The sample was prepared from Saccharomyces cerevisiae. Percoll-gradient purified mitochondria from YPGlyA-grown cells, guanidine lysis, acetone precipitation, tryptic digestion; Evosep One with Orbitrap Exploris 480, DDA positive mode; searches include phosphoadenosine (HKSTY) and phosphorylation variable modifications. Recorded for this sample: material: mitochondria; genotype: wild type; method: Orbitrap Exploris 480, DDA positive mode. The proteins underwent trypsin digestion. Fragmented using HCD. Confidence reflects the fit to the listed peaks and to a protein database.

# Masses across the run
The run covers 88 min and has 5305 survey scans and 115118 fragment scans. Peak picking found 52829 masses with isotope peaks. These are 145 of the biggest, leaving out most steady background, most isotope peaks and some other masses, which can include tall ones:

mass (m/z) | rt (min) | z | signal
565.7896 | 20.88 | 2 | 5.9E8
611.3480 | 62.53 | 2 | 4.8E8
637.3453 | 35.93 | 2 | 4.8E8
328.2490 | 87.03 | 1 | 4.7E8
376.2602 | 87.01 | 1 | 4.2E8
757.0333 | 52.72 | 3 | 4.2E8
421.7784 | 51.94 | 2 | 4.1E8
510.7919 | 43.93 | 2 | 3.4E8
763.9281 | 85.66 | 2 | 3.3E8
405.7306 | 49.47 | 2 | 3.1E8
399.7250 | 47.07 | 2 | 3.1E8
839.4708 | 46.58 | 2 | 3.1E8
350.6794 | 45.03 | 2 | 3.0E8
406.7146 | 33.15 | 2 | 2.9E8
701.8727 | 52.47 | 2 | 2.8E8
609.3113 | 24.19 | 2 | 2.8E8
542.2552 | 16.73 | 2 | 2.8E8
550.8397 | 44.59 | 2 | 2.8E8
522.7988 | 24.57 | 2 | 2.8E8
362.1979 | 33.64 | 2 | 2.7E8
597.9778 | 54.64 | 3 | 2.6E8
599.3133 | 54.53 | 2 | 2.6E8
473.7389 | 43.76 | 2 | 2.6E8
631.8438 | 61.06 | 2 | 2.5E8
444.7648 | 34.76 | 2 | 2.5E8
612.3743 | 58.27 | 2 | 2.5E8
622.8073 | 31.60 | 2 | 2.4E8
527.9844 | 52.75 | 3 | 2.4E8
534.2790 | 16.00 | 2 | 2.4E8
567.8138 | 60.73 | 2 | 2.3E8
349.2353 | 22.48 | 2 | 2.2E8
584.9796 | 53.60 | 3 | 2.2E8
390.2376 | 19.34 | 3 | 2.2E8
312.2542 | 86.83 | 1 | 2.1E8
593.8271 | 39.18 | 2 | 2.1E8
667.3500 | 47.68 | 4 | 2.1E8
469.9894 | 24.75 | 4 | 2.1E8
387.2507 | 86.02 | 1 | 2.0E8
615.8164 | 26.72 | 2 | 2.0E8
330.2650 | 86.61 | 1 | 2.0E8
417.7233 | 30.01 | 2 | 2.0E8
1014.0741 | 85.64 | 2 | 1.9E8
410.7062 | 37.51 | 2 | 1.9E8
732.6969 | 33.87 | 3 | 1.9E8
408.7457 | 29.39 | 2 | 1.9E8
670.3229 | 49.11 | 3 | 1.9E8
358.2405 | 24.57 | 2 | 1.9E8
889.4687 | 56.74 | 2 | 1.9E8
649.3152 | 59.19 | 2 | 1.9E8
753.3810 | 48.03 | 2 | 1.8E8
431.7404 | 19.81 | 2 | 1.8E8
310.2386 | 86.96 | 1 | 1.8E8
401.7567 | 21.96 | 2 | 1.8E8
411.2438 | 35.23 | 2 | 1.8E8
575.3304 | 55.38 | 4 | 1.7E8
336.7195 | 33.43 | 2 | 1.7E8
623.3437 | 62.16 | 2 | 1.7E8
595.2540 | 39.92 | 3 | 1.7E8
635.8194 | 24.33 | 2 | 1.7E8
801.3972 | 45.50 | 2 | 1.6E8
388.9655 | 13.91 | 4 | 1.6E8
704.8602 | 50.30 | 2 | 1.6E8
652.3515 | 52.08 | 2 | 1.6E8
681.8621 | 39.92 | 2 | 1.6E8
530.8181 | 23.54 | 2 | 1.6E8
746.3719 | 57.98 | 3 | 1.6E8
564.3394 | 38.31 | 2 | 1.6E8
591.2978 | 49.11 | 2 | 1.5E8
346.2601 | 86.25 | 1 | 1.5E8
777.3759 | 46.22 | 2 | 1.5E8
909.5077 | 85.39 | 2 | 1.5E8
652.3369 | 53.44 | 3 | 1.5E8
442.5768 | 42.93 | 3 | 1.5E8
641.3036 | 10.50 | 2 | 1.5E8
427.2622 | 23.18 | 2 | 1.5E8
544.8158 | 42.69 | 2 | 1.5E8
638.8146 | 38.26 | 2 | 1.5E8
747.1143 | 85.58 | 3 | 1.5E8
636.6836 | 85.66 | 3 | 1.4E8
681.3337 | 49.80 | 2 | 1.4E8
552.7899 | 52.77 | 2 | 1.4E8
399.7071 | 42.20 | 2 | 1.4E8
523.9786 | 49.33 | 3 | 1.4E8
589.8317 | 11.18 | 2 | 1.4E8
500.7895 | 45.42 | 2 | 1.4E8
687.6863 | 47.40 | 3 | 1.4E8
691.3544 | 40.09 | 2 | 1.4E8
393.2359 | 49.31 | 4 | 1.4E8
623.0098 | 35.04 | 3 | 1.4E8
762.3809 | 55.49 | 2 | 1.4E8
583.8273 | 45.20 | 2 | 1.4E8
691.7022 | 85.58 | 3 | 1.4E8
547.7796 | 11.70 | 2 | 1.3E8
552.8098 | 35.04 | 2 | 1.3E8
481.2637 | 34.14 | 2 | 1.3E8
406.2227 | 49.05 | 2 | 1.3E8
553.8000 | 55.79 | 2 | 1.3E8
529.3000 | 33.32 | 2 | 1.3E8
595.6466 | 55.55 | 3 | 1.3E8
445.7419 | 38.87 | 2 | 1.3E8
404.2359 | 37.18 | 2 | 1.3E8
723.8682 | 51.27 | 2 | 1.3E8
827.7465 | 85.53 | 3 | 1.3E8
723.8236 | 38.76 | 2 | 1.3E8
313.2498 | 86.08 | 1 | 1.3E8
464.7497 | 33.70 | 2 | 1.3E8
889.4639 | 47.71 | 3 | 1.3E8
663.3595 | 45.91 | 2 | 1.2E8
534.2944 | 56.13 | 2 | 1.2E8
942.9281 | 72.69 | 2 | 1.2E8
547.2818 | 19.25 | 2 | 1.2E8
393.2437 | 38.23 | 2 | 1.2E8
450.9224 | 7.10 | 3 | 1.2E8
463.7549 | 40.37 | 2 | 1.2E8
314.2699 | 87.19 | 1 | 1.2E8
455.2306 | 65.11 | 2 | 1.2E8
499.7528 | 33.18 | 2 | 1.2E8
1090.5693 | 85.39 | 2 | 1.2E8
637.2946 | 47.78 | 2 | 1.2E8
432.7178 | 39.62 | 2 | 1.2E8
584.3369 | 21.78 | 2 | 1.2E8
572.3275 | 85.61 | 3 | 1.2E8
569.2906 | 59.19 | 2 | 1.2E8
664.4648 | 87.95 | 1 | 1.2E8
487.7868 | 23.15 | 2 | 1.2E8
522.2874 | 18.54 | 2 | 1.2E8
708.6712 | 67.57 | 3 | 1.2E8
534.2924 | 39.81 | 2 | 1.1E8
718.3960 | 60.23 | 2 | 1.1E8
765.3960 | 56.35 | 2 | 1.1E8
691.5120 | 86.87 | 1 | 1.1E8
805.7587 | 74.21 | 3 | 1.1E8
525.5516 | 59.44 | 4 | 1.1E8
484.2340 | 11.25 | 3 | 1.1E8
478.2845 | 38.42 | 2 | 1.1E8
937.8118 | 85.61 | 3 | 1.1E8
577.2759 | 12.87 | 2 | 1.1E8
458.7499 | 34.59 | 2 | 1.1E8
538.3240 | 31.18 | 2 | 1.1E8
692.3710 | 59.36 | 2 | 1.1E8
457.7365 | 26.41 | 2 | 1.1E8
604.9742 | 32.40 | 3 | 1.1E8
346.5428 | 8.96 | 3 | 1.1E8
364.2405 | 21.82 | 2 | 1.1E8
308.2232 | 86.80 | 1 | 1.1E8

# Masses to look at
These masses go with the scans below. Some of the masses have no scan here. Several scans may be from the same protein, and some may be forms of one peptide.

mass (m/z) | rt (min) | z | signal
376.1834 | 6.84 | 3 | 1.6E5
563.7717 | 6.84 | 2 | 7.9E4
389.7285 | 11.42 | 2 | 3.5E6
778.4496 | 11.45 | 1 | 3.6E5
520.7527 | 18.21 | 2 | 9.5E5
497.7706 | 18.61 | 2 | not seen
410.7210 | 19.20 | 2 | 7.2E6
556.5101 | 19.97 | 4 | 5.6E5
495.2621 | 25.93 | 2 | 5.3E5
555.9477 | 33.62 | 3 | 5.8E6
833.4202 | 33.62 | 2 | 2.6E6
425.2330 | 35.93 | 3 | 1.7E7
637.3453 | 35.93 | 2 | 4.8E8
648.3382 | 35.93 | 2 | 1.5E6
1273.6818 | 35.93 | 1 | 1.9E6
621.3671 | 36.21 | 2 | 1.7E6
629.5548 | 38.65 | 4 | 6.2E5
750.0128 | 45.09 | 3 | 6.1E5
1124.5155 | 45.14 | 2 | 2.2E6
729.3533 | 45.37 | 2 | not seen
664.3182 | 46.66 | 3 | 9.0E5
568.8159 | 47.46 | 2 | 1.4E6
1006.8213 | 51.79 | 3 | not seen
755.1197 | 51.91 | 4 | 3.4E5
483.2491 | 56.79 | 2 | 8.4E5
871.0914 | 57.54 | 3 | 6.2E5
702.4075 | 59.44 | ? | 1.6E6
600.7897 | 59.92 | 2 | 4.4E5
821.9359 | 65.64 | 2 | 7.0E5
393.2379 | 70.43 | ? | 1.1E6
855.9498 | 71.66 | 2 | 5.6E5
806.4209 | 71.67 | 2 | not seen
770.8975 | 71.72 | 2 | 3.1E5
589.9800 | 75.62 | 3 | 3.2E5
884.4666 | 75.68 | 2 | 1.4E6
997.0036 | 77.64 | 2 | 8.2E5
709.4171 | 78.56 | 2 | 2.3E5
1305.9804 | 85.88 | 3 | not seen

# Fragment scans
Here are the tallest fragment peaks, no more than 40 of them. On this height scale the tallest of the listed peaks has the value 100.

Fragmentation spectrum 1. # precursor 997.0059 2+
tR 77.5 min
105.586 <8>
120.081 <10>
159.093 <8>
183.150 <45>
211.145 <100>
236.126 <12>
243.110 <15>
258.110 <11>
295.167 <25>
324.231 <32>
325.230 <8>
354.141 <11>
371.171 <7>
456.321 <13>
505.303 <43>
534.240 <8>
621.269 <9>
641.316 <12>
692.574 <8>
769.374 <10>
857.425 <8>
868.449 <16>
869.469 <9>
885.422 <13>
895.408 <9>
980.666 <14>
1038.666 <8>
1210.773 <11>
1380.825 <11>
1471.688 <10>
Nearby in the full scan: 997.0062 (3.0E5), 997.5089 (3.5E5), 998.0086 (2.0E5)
Sequences that fit:
1) QNQYSPLATEEQVPLIY (prob. 90%)
Fragment ions: b2 = 243.110, y2 = 295.167, int PLI = 324.231, b3-NH3 = 354.141, b3 = 371.171, y4 = 505.303, b4 = 534.240, b5 = 621.269, int PLATEE = 641.316, b8-NH3 = 885.422, b13-NH3 = 1471.688

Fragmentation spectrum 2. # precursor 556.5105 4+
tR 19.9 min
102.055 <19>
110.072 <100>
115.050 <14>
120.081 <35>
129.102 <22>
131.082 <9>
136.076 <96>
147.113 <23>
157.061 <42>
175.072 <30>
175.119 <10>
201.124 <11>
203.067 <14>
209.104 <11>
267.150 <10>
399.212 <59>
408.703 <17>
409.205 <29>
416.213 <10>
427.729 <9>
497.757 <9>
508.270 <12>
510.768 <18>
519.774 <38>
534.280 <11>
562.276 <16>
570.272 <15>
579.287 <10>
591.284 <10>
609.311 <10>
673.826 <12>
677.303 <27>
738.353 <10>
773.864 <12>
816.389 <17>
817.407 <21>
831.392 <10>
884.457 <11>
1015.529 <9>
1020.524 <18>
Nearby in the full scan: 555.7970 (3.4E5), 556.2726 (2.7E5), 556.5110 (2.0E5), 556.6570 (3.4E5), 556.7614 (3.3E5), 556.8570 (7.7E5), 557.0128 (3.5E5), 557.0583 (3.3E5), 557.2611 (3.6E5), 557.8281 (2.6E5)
Sequences that fit:
1) RGANYDAEEMAHDDKPLYK (prob. 90%)
Fragment ions: imm(E) = 102.055, imm(H) = 110.072, y1-H2O = 129.102, imm(Y) = 136.076, y1 = 147.113, int AH = 209.104, b4 = 399.212, y8^2 = 508.270, a5 = 534.280, b5 = 562.276, y10^2 = 609.311, y11^2 = 673.826, b6 = 677.303, y12^2 = 738.353, y13^2 = 773.864, y14^2 = 831.392, y8 = 1015.529

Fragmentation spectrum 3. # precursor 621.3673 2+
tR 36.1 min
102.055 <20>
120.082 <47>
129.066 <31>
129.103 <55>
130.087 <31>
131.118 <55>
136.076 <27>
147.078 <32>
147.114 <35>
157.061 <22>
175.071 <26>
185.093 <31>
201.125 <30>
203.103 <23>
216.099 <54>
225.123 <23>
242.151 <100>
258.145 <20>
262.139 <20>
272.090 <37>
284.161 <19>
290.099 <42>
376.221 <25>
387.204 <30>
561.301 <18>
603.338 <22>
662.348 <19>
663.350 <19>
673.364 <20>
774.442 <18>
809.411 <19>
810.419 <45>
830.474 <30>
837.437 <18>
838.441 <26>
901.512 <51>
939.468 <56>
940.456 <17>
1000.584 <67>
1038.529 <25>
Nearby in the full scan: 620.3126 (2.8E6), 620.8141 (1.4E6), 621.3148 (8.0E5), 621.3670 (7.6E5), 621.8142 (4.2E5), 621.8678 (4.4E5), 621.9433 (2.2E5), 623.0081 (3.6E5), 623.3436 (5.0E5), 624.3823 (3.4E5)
Sequences that fit:
1) LQVANLQVASAK (prob. 99%)
Fragment ions: y1-H2O = 129.103, y1-NH3 = 130.087, y1 = 147.114, y2-NH3 = 201.125, b2-NH3 = 225.123, b2 = 242.151, int VAS = 258.145, y4 = 376.221, y8 = 830.474, y9 = 901.512, y10 = 1000.584

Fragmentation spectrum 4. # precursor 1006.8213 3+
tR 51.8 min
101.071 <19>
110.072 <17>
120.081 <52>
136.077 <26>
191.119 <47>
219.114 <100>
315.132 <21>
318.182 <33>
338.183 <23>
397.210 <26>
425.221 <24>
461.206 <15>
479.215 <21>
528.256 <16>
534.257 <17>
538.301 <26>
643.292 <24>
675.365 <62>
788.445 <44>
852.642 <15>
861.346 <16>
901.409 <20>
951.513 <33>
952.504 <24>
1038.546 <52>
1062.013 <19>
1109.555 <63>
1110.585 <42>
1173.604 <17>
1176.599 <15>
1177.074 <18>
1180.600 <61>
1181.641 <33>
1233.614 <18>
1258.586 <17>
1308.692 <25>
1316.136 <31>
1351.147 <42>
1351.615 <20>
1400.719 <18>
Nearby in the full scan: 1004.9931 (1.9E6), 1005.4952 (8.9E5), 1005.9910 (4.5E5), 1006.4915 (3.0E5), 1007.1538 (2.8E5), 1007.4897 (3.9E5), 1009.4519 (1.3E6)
Sequences that fit:
1) FAVANYTEHSLGSGSSTQ[Deamidated]AASYIHLSYR (prob. 60%)
Fragment ions: imm(H) = 110.072, imm(F) = 120.081, imm(Y) = 136.077, a2 = 191.119, b2 = 219.114, b3 = 318.182, y2 = 338.183, y3 = 425.221, y4 = 538.301, y5 = 675.365, y6 = 788.445, y7 = 951.513, y8 = 1038.546, y20^2 = 1062.013, y9 = 1109.555, y22^2 = 1177.074, y10 = 1180.600, b11 = 1233.614, y23^2 = 1258.586, y25^2 = 1351.147

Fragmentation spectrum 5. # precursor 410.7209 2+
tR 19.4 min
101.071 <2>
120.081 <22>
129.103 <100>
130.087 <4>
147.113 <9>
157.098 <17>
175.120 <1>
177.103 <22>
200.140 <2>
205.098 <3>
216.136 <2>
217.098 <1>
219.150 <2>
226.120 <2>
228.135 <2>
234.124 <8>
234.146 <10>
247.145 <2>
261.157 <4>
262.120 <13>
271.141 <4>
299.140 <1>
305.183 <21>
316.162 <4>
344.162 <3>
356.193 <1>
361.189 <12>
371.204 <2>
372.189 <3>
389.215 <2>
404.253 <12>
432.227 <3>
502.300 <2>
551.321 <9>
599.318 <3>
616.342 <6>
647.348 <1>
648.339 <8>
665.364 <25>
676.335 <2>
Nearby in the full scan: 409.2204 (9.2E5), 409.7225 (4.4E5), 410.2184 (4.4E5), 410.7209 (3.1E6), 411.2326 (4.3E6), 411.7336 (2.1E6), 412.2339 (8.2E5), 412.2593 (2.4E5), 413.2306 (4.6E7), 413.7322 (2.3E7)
Sequences that fit:
1) GFNLQNK (prob. 99%)
Fragment ions: imm(Q) = 101.071, imm(F) = 120.081, y1-H2O = 129.103, y1-NH3 = 130.087, y1 = 147.113, a2 = 177.103, b2 = 205.098, y2 = 261.157, int NLQ = 356.193, y3-H2O = 371.204, y3-NH3 = 372.189, y3 = 389.215, b4 = 432.227, y4 = 502.300, y5-NH3 = 599.318, y5 = 616.342
Probably co-isolated: GVNFVASK, charge 2, m/z 411.23; its peaks: b2 = 157.098, y2 = 234.146, b3 = 271.141, y3 = 305.183, y4 = 404.253, y5 = 551.321, y6 = 665.364

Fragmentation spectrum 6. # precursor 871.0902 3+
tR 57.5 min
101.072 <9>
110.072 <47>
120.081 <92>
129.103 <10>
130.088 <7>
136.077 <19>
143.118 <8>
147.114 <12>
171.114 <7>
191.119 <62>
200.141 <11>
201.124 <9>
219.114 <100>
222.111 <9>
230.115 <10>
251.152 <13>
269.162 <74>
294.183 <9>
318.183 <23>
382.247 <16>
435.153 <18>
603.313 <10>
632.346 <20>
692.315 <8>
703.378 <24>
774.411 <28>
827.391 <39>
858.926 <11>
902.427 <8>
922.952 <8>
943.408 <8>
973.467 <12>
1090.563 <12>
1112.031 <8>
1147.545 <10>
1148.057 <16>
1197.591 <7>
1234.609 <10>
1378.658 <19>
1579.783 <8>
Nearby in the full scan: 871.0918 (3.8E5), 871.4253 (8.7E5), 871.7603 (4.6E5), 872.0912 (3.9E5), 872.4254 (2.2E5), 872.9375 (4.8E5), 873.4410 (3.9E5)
Sequences that fit:
1) FAVANYTEHSLGSGSSTQAASYIHL (prob. 99%)
Fragment ions: imm(Q) = 101.072, imm(H) = 110.072, imm(F) = 120.081, imm(Y) = 136.077, int AV-CO = 143.118, int AV = 171.114, a2 = 191.119, int SL = 201.124, b2 = 219.114, int TQ = 230.115, y2-H2O = 251.152, y2 = 269.162, b3 = 318.183, y3 = 382.247, y5 = 632.346, y6 = 703.378, y7 = 774.411, y18^2 = 922.952, y19^2 = 973.467, y10 = 1090.563, y21^2 = 1112.031, y22^2 = 1147.545, y12 = 1234.609, y14 = 1378.658

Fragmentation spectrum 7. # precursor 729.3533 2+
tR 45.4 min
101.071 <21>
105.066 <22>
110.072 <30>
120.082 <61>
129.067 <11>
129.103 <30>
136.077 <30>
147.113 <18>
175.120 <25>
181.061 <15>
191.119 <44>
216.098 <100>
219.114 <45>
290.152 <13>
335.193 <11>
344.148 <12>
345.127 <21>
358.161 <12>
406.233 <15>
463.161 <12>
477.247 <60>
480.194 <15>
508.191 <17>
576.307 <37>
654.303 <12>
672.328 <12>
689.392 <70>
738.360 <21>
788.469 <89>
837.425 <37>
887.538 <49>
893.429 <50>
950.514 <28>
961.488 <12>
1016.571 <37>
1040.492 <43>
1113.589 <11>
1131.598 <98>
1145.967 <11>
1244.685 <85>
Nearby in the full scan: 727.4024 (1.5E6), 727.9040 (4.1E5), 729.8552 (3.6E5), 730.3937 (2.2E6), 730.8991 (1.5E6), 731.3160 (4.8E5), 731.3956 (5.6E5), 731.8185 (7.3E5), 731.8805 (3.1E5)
Sequences that fit:
1) AFAQFGSDLDASTK (prob. 99%)
Fragment ions: imm(Q) = 101.071, imm(F) = 120.082, y1-H2O = 129.103, y1 = 147.113, a2 = 191.119, b2 = 219.114, b3 = 290.152, y3 = 335.193, int DLD = 344.148, y4 = 406.233, y9 = 893.429, y10 = 1040.492

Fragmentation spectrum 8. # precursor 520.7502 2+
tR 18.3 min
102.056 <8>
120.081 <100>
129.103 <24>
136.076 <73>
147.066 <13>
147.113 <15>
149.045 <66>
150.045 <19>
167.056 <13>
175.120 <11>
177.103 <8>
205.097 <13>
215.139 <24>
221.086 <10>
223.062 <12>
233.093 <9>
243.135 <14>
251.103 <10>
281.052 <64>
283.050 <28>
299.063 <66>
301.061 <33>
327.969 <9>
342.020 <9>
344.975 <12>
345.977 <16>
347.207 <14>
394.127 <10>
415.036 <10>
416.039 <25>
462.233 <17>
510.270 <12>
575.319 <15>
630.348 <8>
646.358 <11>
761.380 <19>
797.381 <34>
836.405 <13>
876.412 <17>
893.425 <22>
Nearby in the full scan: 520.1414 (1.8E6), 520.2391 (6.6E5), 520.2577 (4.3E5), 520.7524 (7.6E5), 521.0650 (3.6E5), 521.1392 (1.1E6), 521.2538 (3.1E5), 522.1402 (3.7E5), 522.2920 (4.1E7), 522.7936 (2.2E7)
Sequences that fit:
1) FGSDLDASTK (prob. 65%)
Fragment ions: imm(F) = 120.081, y1-H2O = 129.103, y1 = 147.113, a2 = 177.103, b2 = 205.097, y8 = 836.405, y9 = 893.425

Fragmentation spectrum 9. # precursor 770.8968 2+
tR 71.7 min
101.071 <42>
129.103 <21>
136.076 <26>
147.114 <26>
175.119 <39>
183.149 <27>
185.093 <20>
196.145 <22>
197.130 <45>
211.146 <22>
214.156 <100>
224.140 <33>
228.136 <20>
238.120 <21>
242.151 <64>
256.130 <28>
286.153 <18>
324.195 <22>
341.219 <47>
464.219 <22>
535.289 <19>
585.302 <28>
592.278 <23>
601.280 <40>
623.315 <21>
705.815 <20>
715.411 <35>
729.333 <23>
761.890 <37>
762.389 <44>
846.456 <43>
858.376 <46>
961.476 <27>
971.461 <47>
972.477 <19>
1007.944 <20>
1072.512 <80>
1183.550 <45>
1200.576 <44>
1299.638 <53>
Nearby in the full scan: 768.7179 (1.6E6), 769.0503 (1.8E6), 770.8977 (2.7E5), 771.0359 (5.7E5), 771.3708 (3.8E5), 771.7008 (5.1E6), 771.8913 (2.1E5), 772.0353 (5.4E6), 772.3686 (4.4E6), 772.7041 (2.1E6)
Sequences that fit:
1) QLVQTLEQHDAMK (prob. 99%)
Fragment ions: a1 = 101.071, y1-H2O = 129.103, y1 = 147.114, a2 = 214.156, b2-H2O = 224.140, int VQ = 228.136, b2 = 242.151, b3-NH3 = 324.195, b3 = 341.219, y4 = 464.219, y10-NH3^2 = 592.278, y5 = 601.280, b11-H2O^2 = 623.315, y6 = 729.333, precursor-H2O^2 = 761.890, precursor-NH3^2 = 762.389, y7 = 858.376, y8 = 971.461, y9 = 1072.512, y10-NH3 = 1183.550, y10 = 1200.576, y11 = 1299.638

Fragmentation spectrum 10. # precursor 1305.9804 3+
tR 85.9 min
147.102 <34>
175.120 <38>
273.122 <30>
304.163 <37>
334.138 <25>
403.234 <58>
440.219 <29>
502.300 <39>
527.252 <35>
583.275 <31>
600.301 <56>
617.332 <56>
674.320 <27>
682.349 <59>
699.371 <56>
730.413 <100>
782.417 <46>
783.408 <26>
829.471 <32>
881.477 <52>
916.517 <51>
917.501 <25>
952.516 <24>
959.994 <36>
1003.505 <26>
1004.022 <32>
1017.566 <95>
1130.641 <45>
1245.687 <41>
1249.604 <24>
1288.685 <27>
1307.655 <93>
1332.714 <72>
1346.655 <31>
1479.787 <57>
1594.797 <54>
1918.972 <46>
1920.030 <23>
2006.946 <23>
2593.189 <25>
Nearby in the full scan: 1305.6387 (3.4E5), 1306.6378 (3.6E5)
Sequences that fit:
1) TGNVDLVTVAMNM[Oxidation]YTQGVSPNLDFSDLTSVLDVVER (prob. 50%)
2) TGNVDLVTVAM[Oxidation]NMYTQGVSPNLDFSDLTSVLDVVER (prob. 50%)
The doubt is over which residue is modified.
Fragment ions (best match): y1 = 175.120, b3 = 273.122, y2 = 304.163, y3 = 403.234, int PNLD = 440.219, y4 = 502.300, b6-NH3 = 583.275, b6 = 600.301, y5 = 617.332, int PNLDFS = 674.320, b7-NH3 = 682.349, b7 = 699.371, y6 = 730.413, b8-H2O = 782.417, y7 = 829.471, b9-H2O = 881.477, y8 = 916.517, b10-H2O = 952.516, y17^2 = 959.994, y18^2 = 1003.505, y9 = 1017.566, y10 = 1130.641, y11 = 1245.687, y12 = 1332.714, y13 = 1479.787, y14 = 1594.797, y17 = 1918.972

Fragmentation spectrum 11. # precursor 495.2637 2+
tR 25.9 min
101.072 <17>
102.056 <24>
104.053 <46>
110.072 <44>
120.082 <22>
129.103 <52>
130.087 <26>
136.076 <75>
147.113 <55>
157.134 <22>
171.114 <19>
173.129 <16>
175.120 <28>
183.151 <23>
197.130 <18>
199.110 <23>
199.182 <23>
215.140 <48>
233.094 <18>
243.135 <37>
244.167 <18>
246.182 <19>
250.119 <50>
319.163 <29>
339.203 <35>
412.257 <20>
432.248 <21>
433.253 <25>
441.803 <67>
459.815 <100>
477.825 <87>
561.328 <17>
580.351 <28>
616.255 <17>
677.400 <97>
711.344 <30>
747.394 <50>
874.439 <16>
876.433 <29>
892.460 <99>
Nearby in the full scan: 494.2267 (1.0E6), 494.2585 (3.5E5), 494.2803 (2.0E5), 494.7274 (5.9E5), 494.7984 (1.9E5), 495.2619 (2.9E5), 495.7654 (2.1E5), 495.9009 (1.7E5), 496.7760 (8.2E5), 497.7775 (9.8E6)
Sequences that fit:
1) IEADLSDVK (prob. 99%)
Fragment ions: imm(E) = 102.056, y1-H2O = 129.103, y1-NH3 = 130.087, y1 = 147.113, a2 = 215.140, b2 = 243.135, y2 = 246.182, y5 = 561.328, y7 = 747.394, y8 = 876.433

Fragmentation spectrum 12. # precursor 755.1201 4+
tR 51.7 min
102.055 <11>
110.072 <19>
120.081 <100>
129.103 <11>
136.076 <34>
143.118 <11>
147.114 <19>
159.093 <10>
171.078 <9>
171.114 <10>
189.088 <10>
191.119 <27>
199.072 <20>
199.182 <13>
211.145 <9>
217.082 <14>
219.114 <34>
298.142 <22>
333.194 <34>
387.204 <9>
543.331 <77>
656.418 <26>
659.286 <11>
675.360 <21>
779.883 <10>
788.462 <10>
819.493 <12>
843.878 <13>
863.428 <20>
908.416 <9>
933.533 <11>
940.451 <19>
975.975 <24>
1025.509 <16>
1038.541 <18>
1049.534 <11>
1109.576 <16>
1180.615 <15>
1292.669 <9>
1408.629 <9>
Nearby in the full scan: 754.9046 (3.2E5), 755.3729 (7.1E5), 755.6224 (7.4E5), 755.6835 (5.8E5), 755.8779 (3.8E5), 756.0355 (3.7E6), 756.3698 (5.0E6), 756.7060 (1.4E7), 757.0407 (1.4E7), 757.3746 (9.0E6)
Relative to scan 6, this peptide measures about 406.20 Da heavier. The peaks in common include that scan's b2. Shifted by that mass: scan 6's y2 to 675.360 (y5 here), y5 to 1038.541 (y8 here), y6 to 1109.576 (y9 here), y7 to 1180.615 (y10 here).
Sequences that fit:
1) FAVANYTEHSLGSGSSTQAASYIHLSYR (prob. 60%)
Fragment ions: imm(E) = 102.055, imm(H) = 110.072, imm(F) = 120.081, imm(Y) = 136.076, a2 = 191.119, b2 = 219.114, y5 = 675.360, y8 = 1038.541, y9 = 1109.576, y10 = 1180.615

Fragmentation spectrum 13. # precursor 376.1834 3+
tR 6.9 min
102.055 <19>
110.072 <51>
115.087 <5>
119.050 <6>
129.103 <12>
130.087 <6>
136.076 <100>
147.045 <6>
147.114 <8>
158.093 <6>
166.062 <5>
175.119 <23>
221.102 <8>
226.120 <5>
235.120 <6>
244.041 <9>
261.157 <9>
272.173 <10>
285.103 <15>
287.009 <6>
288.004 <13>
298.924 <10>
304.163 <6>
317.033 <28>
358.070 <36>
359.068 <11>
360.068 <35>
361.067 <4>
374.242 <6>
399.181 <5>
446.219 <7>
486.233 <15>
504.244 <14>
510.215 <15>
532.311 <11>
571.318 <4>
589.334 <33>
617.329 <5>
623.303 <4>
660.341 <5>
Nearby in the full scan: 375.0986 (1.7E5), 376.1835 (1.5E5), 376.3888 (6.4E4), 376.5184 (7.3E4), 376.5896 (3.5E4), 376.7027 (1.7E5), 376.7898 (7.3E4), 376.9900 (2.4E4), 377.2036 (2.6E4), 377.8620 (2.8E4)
Sequences that fit:
1) M[Oxidation]HPQLEAER (prob. 99%)
Fragment ions: imm(E) = 102.055, imm(H) = 110.072, y1-NH3 = 158.093, y1 = 175.119, b2-CH4SO = 221.102, b2 = 285.103, y2 = 304.163, b4-CH4SO = 446.219, y4-H2O = 486.233, y4 = 504.244, b4 = 510.215, y5 = 617.329, b5 = 623.303

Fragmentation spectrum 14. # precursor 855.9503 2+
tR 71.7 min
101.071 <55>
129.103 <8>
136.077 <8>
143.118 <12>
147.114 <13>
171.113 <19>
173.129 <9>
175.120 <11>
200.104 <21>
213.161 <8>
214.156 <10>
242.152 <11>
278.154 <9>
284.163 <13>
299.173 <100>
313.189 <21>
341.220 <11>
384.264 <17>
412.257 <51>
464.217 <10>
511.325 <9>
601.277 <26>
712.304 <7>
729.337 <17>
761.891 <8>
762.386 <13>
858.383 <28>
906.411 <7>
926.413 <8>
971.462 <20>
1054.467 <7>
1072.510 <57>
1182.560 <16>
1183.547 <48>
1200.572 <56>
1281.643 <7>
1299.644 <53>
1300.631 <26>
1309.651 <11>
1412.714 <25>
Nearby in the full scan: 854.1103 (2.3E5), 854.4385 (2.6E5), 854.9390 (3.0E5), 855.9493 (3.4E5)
Against scan 9, this peptide measures about 170.11 Da heavier. The peaks in common include that scan's y4, y5, y6, y7, y8, y9, y10 and y11. Shifted by that mass: that scan's b2 to 412.257 (b4 here), b3 to 511.325 (b5 here).
Sequences that fit:
1) VAQLVQTLEQHDAMK (prob. 99%)
Fragment ions: imm(Q) = 101.071, y1-H2O = 129.103, a2 = 143.118, y1 = 147.114, b2 = 171.113, int AQ = 200.104, int LV = 213.161, int QL-CO = 214.156, int QL = 242.152, y2 = 278.154, b3 = 299.173, int AQL = 313.189, int QLV = 341.220, a4 = 384.264, b4 = 412.257, y4 = 464.217, b5 = 511.325, y5 = 601.277, y6-NH3 = 712.304, y6 = 729.337, y13-H2O^2 = 761.891, y13-NH3^2 = 762.386, y7 = 858.383, y8 = 971.462, y9 = 1072.510, y10-H2O = 1182.560, y10-NH3 = 1183.547, y10 = 1200.572, y11-H2O = 1281.643, y11 = 1299.644, y12 = 1412.714

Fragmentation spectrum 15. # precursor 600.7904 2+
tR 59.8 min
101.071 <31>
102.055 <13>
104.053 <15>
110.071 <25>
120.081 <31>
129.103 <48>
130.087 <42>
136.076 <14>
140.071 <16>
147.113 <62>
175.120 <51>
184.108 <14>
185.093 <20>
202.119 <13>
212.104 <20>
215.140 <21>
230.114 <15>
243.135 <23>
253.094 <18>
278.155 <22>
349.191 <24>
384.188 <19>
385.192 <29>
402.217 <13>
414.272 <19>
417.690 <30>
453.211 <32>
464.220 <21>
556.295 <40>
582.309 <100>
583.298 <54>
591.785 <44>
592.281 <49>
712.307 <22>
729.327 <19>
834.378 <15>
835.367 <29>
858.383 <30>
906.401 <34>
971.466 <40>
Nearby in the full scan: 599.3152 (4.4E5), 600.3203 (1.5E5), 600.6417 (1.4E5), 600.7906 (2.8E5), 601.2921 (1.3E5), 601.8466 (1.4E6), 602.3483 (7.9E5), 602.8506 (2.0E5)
Relative to scan 9, the neutral mass is about 340.21 Da lighter. Recurring here: scan 9's y1, y4, y7 and y8.
Sequences that fit:
1) QTLEQHDAMK (prob. 99%)
Fragment ions: a1 = 101.071, imm(E) = 102.055, imm(M) = 104.053, imm(H) = 110.071, y1-H2O = 129.103, y1-NH3 = 130.087, y1 = 147.113, a2 = 202.119, b2-H2O = 212.104, int TL = 215.140, b2 = 230.114, int LE = 243.135, int HD = 253.094, y2 = 278.155, y3 = 349.191, b7-H2O^2 = 417.690, b8-H2O^2 = 453.211, y4 = 464.220, precursor-H2O^2 = 591.785, precursor-NH3^2 = 592.281, y6-NH3 = 712.307, b7-H2O = 834.378, b7-NH3 = 835.367, y7 = 858.383, b8-NH3 = 906.401, y8 = 971.466

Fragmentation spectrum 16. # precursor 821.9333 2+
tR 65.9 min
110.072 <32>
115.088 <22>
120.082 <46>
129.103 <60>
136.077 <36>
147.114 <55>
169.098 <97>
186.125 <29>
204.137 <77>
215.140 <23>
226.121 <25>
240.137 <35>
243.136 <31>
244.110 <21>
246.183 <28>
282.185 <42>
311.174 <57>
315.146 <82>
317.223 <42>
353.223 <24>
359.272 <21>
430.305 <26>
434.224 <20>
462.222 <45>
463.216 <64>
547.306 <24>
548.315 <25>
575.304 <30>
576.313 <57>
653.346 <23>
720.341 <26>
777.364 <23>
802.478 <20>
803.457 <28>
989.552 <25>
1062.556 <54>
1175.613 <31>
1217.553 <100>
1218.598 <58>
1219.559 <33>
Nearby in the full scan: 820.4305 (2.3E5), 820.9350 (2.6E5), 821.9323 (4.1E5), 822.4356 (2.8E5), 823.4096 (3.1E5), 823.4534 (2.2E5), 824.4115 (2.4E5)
Sequences that fit: no peptide assigned

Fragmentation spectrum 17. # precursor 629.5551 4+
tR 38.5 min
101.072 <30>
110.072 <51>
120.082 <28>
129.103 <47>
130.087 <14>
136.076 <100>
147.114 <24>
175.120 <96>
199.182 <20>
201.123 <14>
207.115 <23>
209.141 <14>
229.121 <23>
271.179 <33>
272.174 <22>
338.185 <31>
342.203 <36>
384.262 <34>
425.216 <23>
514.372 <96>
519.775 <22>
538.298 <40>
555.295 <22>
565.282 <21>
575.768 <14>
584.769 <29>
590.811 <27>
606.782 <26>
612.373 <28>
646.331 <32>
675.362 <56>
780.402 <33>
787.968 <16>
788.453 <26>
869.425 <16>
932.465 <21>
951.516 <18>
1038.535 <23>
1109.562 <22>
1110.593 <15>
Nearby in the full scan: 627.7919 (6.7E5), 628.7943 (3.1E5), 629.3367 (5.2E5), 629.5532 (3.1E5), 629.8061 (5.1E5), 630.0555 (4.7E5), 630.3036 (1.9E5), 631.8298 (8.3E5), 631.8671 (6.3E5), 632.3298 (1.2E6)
Sequences that fit:
1) YTEHSLGSGSSTQAASYIHLSYR (prob. 90%)
Fragment ions: imm(Q) = 101.072, imm(H) = 110.072, imm(Y) = 136.076, y1 = 175.120, int SL = 201.123, y2 = 338.185, y3 = 425.216, y8^2 = 519.775, y4 = 538.298, y9^2 = 555.295, y10^2 = 590.811, y11-NH3^2 = 646.331, y5 = 675.362, y6 = 788.453, y7 = 951.516, y8 = 1038.535, y9 = 1109.562

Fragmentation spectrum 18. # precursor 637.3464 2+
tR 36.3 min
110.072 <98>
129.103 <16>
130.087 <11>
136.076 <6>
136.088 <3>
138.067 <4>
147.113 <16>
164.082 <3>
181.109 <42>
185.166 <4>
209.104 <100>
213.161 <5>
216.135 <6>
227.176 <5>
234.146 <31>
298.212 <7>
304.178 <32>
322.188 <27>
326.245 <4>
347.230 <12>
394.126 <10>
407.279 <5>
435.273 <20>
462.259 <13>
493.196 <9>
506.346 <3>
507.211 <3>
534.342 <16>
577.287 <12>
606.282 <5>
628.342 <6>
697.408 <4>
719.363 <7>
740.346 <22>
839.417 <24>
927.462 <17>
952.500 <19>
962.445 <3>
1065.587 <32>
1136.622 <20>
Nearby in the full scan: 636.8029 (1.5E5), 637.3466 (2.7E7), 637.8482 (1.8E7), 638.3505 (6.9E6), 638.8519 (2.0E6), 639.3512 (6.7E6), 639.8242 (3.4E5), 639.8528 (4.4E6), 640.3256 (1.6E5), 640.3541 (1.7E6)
Sequences that fit:
1) HALIVYDDLSK (prob. 99%)
Fragment ions: imm(H) = 110.072, y1-H2O = 129.103, y1-NH3 = 130.087, imm(Y) = 136.076, y1 = 147.113, a2 = 181.109, int IV-CO = 185.166, b2 = 209.104, int IV = 213.161, y2-H2O = 216.135, int LI = 227.176, y2 = 234.146, int ALI = 298.212, b3-H2O = 304.178, b3 = 322.188, int LIV = 326.245, y3 = 347.230, int YDD = 394.126, a4 = 407.279, b4 = 435.273, y4 = 462.259, int VYDD = 493.196, a5 = 506.346, int YDDL = 507.211, b5 = 534.342, y5 = 577.287, precursor-H2O^2 = 628.342, b6 = 697.408, y6 = 740.346, y7 = 839.417, b8 = 927.462, y8 = 952.500, y9 = 1065.587, y10 = 1136.622

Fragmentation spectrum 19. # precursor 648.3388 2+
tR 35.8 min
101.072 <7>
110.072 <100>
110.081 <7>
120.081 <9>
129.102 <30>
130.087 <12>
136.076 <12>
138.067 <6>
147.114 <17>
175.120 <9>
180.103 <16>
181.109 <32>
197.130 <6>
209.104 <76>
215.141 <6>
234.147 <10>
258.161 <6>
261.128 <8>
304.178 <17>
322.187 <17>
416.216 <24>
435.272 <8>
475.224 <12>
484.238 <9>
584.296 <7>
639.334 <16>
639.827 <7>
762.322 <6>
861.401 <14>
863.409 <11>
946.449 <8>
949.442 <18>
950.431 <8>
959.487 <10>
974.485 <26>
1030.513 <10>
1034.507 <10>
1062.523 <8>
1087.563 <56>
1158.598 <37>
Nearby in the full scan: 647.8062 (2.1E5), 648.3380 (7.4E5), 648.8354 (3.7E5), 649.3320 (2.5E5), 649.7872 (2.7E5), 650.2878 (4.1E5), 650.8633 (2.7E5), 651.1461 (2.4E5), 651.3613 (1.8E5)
Relative to scan 18, the neutral mass is about 21.98 Da heavier. The peaks in common include scan 18's b2, b3, b4, y1 and y2. Moved by the same mass: scan 18's b8 to 949.442, y4 to 484.238, y6 to 762.322, y7 to 861.401, y8 to 974.485.
Sequences that fit:
1) HALIVYDDLSK + a sodium ion in place of a proton (+21.982 Da) (site open) (prob. 90%)
Fragment ions: imm(H) = 110.072, y1-H2O = 129.102, y1-NH3 = 130.087, imm(Y) = 136.076, y1 = 147.114, a2 = 181.109, b2 = 209.104, y2 = 234.147, b3-H2O = 304.178, b3 = 322.187, b4 = 435.272, b8^2 = 475.224, y4 = 484.238, precursor-H2O^2 = 639.334, precursor-NH3^2 = 639.827, y6 = 762.322, y7 = 861.401, b8 = 949.442, y8 = 974.485, b9 = 1062.523, y9 = 1087.563, y10 = 1158.598

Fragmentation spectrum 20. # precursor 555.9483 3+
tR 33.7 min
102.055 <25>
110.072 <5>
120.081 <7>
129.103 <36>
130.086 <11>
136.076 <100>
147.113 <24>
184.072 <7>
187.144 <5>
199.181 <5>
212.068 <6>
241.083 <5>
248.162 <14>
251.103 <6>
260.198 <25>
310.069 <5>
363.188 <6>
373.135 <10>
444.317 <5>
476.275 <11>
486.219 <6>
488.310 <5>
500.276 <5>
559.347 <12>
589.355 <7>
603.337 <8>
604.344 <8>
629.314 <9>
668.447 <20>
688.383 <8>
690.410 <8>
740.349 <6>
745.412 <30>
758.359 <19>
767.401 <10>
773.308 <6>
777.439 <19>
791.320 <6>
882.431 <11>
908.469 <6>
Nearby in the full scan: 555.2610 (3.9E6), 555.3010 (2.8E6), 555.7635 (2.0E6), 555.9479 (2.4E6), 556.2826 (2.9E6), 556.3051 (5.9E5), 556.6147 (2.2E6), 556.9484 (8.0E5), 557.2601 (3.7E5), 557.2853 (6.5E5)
Sequences that fit:
1) KIEEEEYGEDAILK (prob. 99%)
Fragment ions: imm(E) = 102.055, y1-H2O = 129.103, y1-NH3 = 130.086, imm(Y) = 136.076, y1 = 147.113, y3^2 = 187.144, y2 = 260.198, int GEDA = 373.135, y4 = 444.317, b4 = 500.276, y5 = 559.347, b5 = 629.314, y6 = 688.383, b6-H2O = 740.349, y7 = 745.412, b6 = 758.359, y8 = 908.469

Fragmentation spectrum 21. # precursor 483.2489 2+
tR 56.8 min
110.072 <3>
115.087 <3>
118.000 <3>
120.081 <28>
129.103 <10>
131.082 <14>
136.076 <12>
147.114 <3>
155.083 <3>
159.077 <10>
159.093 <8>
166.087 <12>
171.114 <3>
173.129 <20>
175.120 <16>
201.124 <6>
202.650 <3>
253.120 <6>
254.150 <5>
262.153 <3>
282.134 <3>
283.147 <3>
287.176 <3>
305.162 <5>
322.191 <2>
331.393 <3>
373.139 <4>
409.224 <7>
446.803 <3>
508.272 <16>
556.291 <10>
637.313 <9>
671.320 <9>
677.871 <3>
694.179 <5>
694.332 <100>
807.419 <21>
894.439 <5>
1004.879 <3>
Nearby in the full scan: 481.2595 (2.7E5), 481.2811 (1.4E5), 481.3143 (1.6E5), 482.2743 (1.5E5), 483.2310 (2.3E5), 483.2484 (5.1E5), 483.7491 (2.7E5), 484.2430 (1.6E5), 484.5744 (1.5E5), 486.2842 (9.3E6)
Sequences that fit:
1) ASIGEWFR (prob. 99%)
Fragment ions: imm(F) = 120.081, a2 = 131.082, b2 = 159.077, imm(W) = 159.093, int IG = 171.114, int SI-CO = 173.129, y1 = 175.120, int SI = 201.124, b3-H2O = 254.150, y2-NH3 = 305.162, y2 = 322.191, y3 = 508.272, y4 = 637.313, y5 = 694.332, y6 = 807.419, y7 = 894.439

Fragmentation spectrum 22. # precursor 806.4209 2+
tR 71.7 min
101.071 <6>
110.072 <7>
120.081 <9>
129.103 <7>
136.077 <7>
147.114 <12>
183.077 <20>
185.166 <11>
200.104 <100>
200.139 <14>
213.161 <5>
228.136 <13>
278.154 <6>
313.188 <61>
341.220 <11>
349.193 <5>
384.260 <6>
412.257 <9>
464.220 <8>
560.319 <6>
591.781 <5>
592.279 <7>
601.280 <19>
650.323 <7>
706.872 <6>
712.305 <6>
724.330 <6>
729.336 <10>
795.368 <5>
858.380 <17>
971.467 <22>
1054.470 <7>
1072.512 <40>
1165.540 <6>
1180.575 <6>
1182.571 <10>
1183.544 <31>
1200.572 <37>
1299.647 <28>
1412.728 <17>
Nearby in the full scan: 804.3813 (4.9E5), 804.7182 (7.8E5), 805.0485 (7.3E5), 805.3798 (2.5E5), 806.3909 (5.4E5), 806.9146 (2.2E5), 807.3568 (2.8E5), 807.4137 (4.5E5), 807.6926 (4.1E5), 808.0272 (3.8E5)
Relative to scan 9, this peptide measures about 71.05 Da heavier. The peaks in common include scan 9's y4, y5, y6, y7, y8, y9, y10 and y11. Shifted by that mass: scan 9's b3 to 412.257 (b4 here).
Sequences that fit:
1) AQLVQTLEQHDAMK (prob. 90%)
Fragment ions: imm(Q) = 101.071, imm(H) = 110.072, y1-H2O = 129.103, y1 = 147.114, b2-NH3 = 183.077, int LV-CO = 185.166, b2 = 200.104, int VQ-CO = 200.139, int LV = 213.161, int VQ = 228.136, y2 = 278.154, b3 = 313.188, int QLV = 341.220, y3 = 349.193, a4 = 384.260, b4 = 412.257, y4 = 464.220, y10-H2O^2 = 591.781, y10-NH3^2 = 592.279, y5 = 601.280, y11^2 = 650.323, y12^2 = 706.872, y6-NH3 = 712.305, y6 = 729.336, y7 = 858.380, y8 = 971.467, y9 = 1072.512, y10-H2O = 1182.571, y10-NH3 = 1183.544, y10 = 1200.572, y11 = 1299.647, y12 = 1412.728

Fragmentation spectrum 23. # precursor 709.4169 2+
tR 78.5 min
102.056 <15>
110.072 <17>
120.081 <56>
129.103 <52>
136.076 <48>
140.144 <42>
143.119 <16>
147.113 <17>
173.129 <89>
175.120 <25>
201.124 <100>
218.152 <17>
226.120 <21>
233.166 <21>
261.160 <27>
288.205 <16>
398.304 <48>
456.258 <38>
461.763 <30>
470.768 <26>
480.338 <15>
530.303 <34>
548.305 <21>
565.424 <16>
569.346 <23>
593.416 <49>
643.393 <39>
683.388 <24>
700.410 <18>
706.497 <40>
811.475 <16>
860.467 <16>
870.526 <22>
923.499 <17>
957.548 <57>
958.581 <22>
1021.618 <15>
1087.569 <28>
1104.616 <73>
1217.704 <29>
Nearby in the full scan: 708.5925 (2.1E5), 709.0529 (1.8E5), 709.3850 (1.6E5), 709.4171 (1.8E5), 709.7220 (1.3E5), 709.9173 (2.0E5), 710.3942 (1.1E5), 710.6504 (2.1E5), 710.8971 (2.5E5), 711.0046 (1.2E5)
Sequences that fit:
1) TVIFSNLINQLR (prob. 99%)
Fragment ions: imm(F) = 120.081, a2 = 173.129, y1 = 175.120, b2 = 201.124, int IF-CO = 233.166, int IF = 261.160, y2 = 288.205, y8-NH3^2 = 470.768, y4 = 530.303, b5 = 548.305, y5 = 643.393, precursor-H2O^2 = 700.410, y7 = 870.526, y8 = 957.548, y9-NH3 = 1087.569, y9 = 1104.616, y10 = 1217.704

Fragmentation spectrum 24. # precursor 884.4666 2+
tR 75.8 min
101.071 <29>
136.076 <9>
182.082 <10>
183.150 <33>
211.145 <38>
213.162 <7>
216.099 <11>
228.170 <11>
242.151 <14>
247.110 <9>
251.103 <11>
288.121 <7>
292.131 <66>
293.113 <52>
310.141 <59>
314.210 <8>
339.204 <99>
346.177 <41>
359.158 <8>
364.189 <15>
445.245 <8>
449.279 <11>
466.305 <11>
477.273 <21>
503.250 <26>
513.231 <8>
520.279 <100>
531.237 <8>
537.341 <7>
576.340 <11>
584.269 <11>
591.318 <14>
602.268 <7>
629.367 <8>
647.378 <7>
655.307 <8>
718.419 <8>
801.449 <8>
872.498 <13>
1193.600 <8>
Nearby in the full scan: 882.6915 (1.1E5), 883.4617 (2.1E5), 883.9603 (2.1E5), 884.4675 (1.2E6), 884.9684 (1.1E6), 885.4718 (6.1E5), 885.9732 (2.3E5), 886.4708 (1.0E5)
Sequences that fit:
1) YSIIVAATASEAAPLQY (prob. 99%)
Fragment ions: imm(Q) = 101.071, imm(Y) = 136.076, y1 = 182.082, int PL-CO = 183.150, int PL = 211.145, int IV = 213.162, int LQ = 242.151, b2 = 251.103, int ASE = 288.121, y2-H2O = 292.131, y2-NH3 = 293.113, y2 = 310.141, int SII = 314.210, int PLQ = 339.204, b3-H2O = 346.177, int ASEA = 359.158, b3 = 364.189, a4 = 449.279, b4 = 477.273, y4-NH3 = 503.250, y4 = 520.279, b5 = 576.340, y5 = 591.318, b6-H2O = 629.367, b6 = 647.378, b7 = 718.419, b8-H2O = 801.449, b9-H2O = 872.498

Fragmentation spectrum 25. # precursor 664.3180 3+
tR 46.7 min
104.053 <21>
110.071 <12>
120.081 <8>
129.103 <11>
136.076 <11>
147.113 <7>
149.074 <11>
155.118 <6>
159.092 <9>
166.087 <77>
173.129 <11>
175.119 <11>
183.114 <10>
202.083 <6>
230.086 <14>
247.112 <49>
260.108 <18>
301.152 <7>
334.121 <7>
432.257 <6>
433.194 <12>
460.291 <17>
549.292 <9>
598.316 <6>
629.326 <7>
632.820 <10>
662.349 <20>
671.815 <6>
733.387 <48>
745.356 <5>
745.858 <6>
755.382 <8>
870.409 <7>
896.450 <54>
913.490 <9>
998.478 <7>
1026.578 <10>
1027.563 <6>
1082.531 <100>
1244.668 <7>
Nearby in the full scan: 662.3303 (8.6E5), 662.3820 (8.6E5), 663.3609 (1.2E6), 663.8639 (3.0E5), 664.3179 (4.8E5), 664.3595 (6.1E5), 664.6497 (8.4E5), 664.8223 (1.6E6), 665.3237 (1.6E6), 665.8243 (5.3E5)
Sequences that fit:
1) MQIEFSSAVQDHADSLGR (prob. 90%)
Fragment ions: imm(M) = 104.053, imm(H) = 110.071, imm(F) = 120.081, y1 = 175.119, b2 = 260.108, y6-NH3^2 = 301.152, y4 = 432.257, y13^2 = 671.815, y14^2 = 745.356, y14^2 iso1 = 745.858, y7 = 755.382, y8 = 870.409, y9 = 998.478

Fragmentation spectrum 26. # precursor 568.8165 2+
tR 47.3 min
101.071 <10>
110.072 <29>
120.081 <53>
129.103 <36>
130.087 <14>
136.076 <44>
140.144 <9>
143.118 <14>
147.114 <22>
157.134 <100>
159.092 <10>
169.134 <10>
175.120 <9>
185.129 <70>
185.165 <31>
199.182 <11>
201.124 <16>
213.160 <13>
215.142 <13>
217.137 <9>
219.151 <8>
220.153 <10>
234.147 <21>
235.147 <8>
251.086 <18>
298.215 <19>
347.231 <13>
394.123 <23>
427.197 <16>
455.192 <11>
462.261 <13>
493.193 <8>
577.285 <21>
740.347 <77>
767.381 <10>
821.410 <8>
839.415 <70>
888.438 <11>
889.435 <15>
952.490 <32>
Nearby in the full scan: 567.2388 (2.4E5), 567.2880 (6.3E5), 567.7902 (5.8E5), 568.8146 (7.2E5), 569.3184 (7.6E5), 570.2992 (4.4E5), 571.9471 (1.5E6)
Relative to scan 18, the neutral mass is about 137.06 Da lighter. Recurring here: that scan's y1, y2, y3, y4, y5, y6, y7 and y8. Shifted by that mass: scan 18's b3 to 185.129 (b2 here), b4 to 298.215 (b3 here).
Sequences that fit:
1) ALIVYDDLSK (prob. 99%)
Fragment ions: y1-H2O = 129.103, y1-NH3 = 130.087, imm(Y) = 136.076, y1 = 147.114, a2 = 157.134, b2 = 185.129, int IV-CO = 185.165, int LS = 201.124, int IV = 213.160, y2 = 234.147, b3 = 298.215, y3 = 347.231, y4 = 462.261, int VYDD = 493.193, y5 = 577.285, y6 = 740.347, y7-H2O = 821.410, y7 = 839.415, y8 = 952.490

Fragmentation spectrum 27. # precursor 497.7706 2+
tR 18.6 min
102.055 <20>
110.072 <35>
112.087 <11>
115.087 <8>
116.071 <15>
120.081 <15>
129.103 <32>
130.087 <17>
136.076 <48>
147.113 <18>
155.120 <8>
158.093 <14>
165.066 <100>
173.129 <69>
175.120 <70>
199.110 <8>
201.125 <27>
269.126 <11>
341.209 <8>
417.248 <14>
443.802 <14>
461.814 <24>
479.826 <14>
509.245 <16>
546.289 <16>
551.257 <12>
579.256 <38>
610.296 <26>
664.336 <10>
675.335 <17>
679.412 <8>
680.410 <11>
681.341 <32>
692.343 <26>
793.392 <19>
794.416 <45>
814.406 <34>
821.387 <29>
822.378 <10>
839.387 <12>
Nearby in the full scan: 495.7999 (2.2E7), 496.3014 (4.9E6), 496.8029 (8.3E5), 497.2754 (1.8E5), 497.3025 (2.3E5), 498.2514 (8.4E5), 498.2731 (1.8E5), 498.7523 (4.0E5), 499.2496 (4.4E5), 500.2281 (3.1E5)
Sequences that fit:
1) TVIATGGYGR (prob. 99%)
Fragment ions: imm(R-NH3) = 112.087, imm(Y) = 136.076, y1-NH3 = 158.093, a2 = 173.129, y1 = 175.120, b2 = 201.125, y5 = 509.245, y6 = 610.296, y7 = 681.341, y8 = 794.416

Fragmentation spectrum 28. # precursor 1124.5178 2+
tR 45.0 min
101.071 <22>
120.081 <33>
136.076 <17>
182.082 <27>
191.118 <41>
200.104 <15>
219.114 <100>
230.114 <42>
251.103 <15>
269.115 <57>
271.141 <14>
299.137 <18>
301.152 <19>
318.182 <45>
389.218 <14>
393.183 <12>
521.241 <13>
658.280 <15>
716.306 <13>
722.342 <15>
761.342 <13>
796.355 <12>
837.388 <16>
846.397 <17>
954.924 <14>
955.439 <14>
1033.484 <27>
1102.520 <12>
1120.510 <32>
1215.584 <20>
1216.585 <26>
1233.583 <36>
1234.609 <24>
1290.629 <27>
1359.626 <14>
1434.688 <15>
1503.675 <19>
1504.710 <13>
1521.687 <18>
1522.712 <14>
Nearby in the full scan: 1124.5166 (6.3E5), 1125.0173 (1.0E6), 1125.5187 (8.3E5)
Against scan 6, the neutral mass is about 363.23 Da lighter. Recurring here: scan 6's b2 and b3. Moved by the same mass: that scan's y5 to 269.115 (y2 here).
Sequences that fit:
1) FAVANYTEHSLGSGSSTQAASY (prob. 99%)
Fragment ions: imm(Q) = 101.071, imm(F) = 120.081, imm(Y) = 136.076, y1 = 182.082, a2 = 191.118, int QA = 200.104, b2 = 219.114, int TQ = 230.114, y2-H2O = 251.103, y2 = 269.115, int QAA = 271.141, int TQA = 301.152, b3 = 318.182, b4 = 389.218, y4-H2O = 393.183, y5-H2O = 521.241, b15^2 = 761.342, y8-H2O = 796.355, b17-H2O^2 = 846.397, b19^2 = 954.924, b9 = 1033.484, b10 = 1120.510, b11-H2O = 1215.584, b11-NH3 = 1216.585, b11 = 1233.583, b12 = 1290.629, b13-H2O = 1359.626, b14 = 1434.688, b15-H2O = 1503.675, b15 = 1521.687

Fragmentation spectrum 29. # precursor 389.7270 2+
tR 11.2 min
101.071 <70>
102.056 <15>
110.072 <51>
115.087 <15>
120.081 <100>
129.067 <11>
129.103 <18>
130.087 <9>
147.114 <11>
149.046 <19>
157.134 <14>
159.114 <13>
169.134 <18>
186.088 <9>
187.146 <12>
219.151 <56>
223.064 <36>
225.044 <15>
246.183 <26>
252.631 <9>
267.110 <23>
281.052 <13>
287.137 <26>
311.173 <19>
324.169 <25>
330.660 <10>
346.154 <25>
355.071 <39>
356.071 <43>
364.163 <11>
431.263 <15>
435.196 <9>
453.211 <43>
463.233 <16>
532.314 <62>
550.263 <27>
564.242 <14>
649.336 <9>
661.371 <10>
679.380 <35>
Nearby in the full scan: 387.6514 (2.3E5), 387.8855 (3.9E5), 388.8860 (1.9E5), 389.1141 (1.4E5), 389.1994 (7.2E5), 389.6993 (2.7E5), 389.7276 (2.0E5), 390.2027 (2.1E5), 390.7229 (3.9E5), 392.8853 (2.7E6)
Sequences that fit:
1) VFTGQVK (prob. 95%)
Fragment ions: imm(Q) = 101.071, imm(F) = 120.081, y1-H2O = 129.103, y1-NH3 = 130.087, y1 = 147.114, a2 = 219.151, y2 = 246.183, int TGQ = 287.137, y4 = 431.263, y5 = 532.314, y6-H2O = 661.371, y6 = 679.380

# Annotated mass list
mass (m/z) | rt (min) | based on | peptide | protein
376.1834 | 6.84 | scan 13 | M[Oxidation]HPQLEAER | CMC2
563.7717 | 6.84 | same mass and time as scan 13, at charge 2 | M[Oxidation]HPQLEAER | CMC2
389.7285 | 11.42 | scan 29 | VFTGQVK | LEU4
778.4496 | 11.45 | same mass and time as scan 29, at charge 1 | VFTGQVK | LEU4
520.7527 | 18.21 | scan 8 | FGSDLDASTK (uncertain) | ATP1, if the peptide is right
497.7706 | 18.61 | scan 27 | TVIATGGYGR | YJL045W
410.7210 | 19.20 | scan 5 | GFNLQNK | LEU4
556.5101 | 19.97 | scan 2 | RGANYDAEEMAHDDKPLYK | HXT6
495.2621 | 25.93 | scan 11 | IEADLSDVK | IRC3
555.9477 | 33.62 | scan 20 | KIEEEEYGEDAILK | CMC2
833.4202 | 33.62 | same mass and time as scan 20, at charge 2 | KIEEEEYGEDAILK | CMC2
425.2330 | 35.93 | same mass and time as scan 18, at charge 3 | HALIVYDDLSK | ATP1
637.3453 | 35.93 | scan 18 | HALIVYDDLSK | ATP1
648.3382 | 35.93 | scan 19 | HALIVYDDLSK + a sodium ion in place of a proton (+21.982 Da) (site open) | ATP1
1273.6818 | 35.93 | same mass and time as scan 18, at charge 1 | HALIVYDDLSK | ATP1
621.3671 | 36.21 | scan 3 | LQVANLQVASAK | ORT1
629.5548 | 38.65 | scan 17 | YTEHSLGSGSSTQAASYIHLSYR | LEU4
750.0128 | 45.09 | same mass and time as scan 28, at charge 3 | FAVANYTEHSLGSGSSTQAASY | LEU4
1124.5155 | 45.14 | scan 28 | FAVANYTEHSLGSGSSTQAASY | LEU4
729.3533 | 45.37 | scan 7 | AFAQFGSDLDASTK | ATP1
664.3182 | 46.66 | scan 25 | MQIEFSSAVQDHADSLGR | LEU4
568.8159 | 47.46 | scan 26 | ALIVYDDLSK | ATP1
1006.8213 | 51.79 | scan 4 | FAVANYTEHSLGSGSSTQ[Deamidated]AASYIHLSYR (uncertain) | LEU4, if the peptide is right
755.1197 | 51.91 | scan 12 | FAVANYTEHSLGSGSSTQAASYIHLSYR (uncertain) | LEU4, if the peptide is right
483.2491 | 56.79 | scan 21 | ASIGEWFR | ATP1
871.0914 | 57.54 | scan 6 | FAVANYTEHSLGSGSSTQAASYIHL | LEU4
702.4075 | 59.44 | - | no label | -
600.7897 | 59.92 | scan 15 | QTLEQHDAMK | ATP1
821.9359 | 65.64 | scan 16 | no label | -
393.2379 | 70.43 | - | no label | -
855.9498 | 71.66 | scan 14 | VAQLVQTLEQHDAMK | ATP1
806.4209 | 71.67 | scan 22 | AQLVQTLEQHDAMK | ATP1
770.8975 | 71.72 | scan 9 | QLVQTLEQHDAMK | ATP1
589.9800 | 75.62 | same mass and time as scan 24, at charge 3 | YSIIVAATASEAAPLQY | ATP1
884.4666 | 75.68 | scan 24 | YSIIVAATASEAAPLQY | ATP1
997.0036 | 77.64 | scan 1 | QNQYSPLATEEQVPLIY | ATP1
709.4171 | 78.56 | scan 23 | TVIFSNLINQLR | IRC3
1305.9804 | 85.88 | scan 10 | TGNVDLVTVAMNM[Oxidation]YTQGVSPNLDFSDLTSVLDVVER (site uncertain) | LEU4

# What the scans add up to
- Scans 1, 7, 9, 14, 15, 18, 19, 21, 22, 24 and 26: 10 peptides of ATP synthase subunit alpha, mitochondrial (ATP1, P07251). These scans cover residues 250-281, 288-295, 300-310, 439-452 and 467-483 of its 545 residues. Scan 8 may belong here too.
- Scans 5, 6, 10, 17, 25, 28 and 29: 7 peptides of 2-isopropylmalate synthase (LEU4, P06208). These scans cover residues 309-344, 376-382, 438-455, 496-502 and 533-560 of its 619 residues. Scans 4 and 12 may belong here too.
- Scans 11 and 23: 2 peptides of Putative ATP-dependent helicase IRC3 (IRC3, Q06683). These scans cover residues 66-77 and 233-241 of its 689 residues.
- Scans 13 and 20: 2 peptides of COX assembly mitochondrial protein 2 (CMC2, Q3E7A4). These scans cover residues 1-9 and 75-88 of its 109 residues.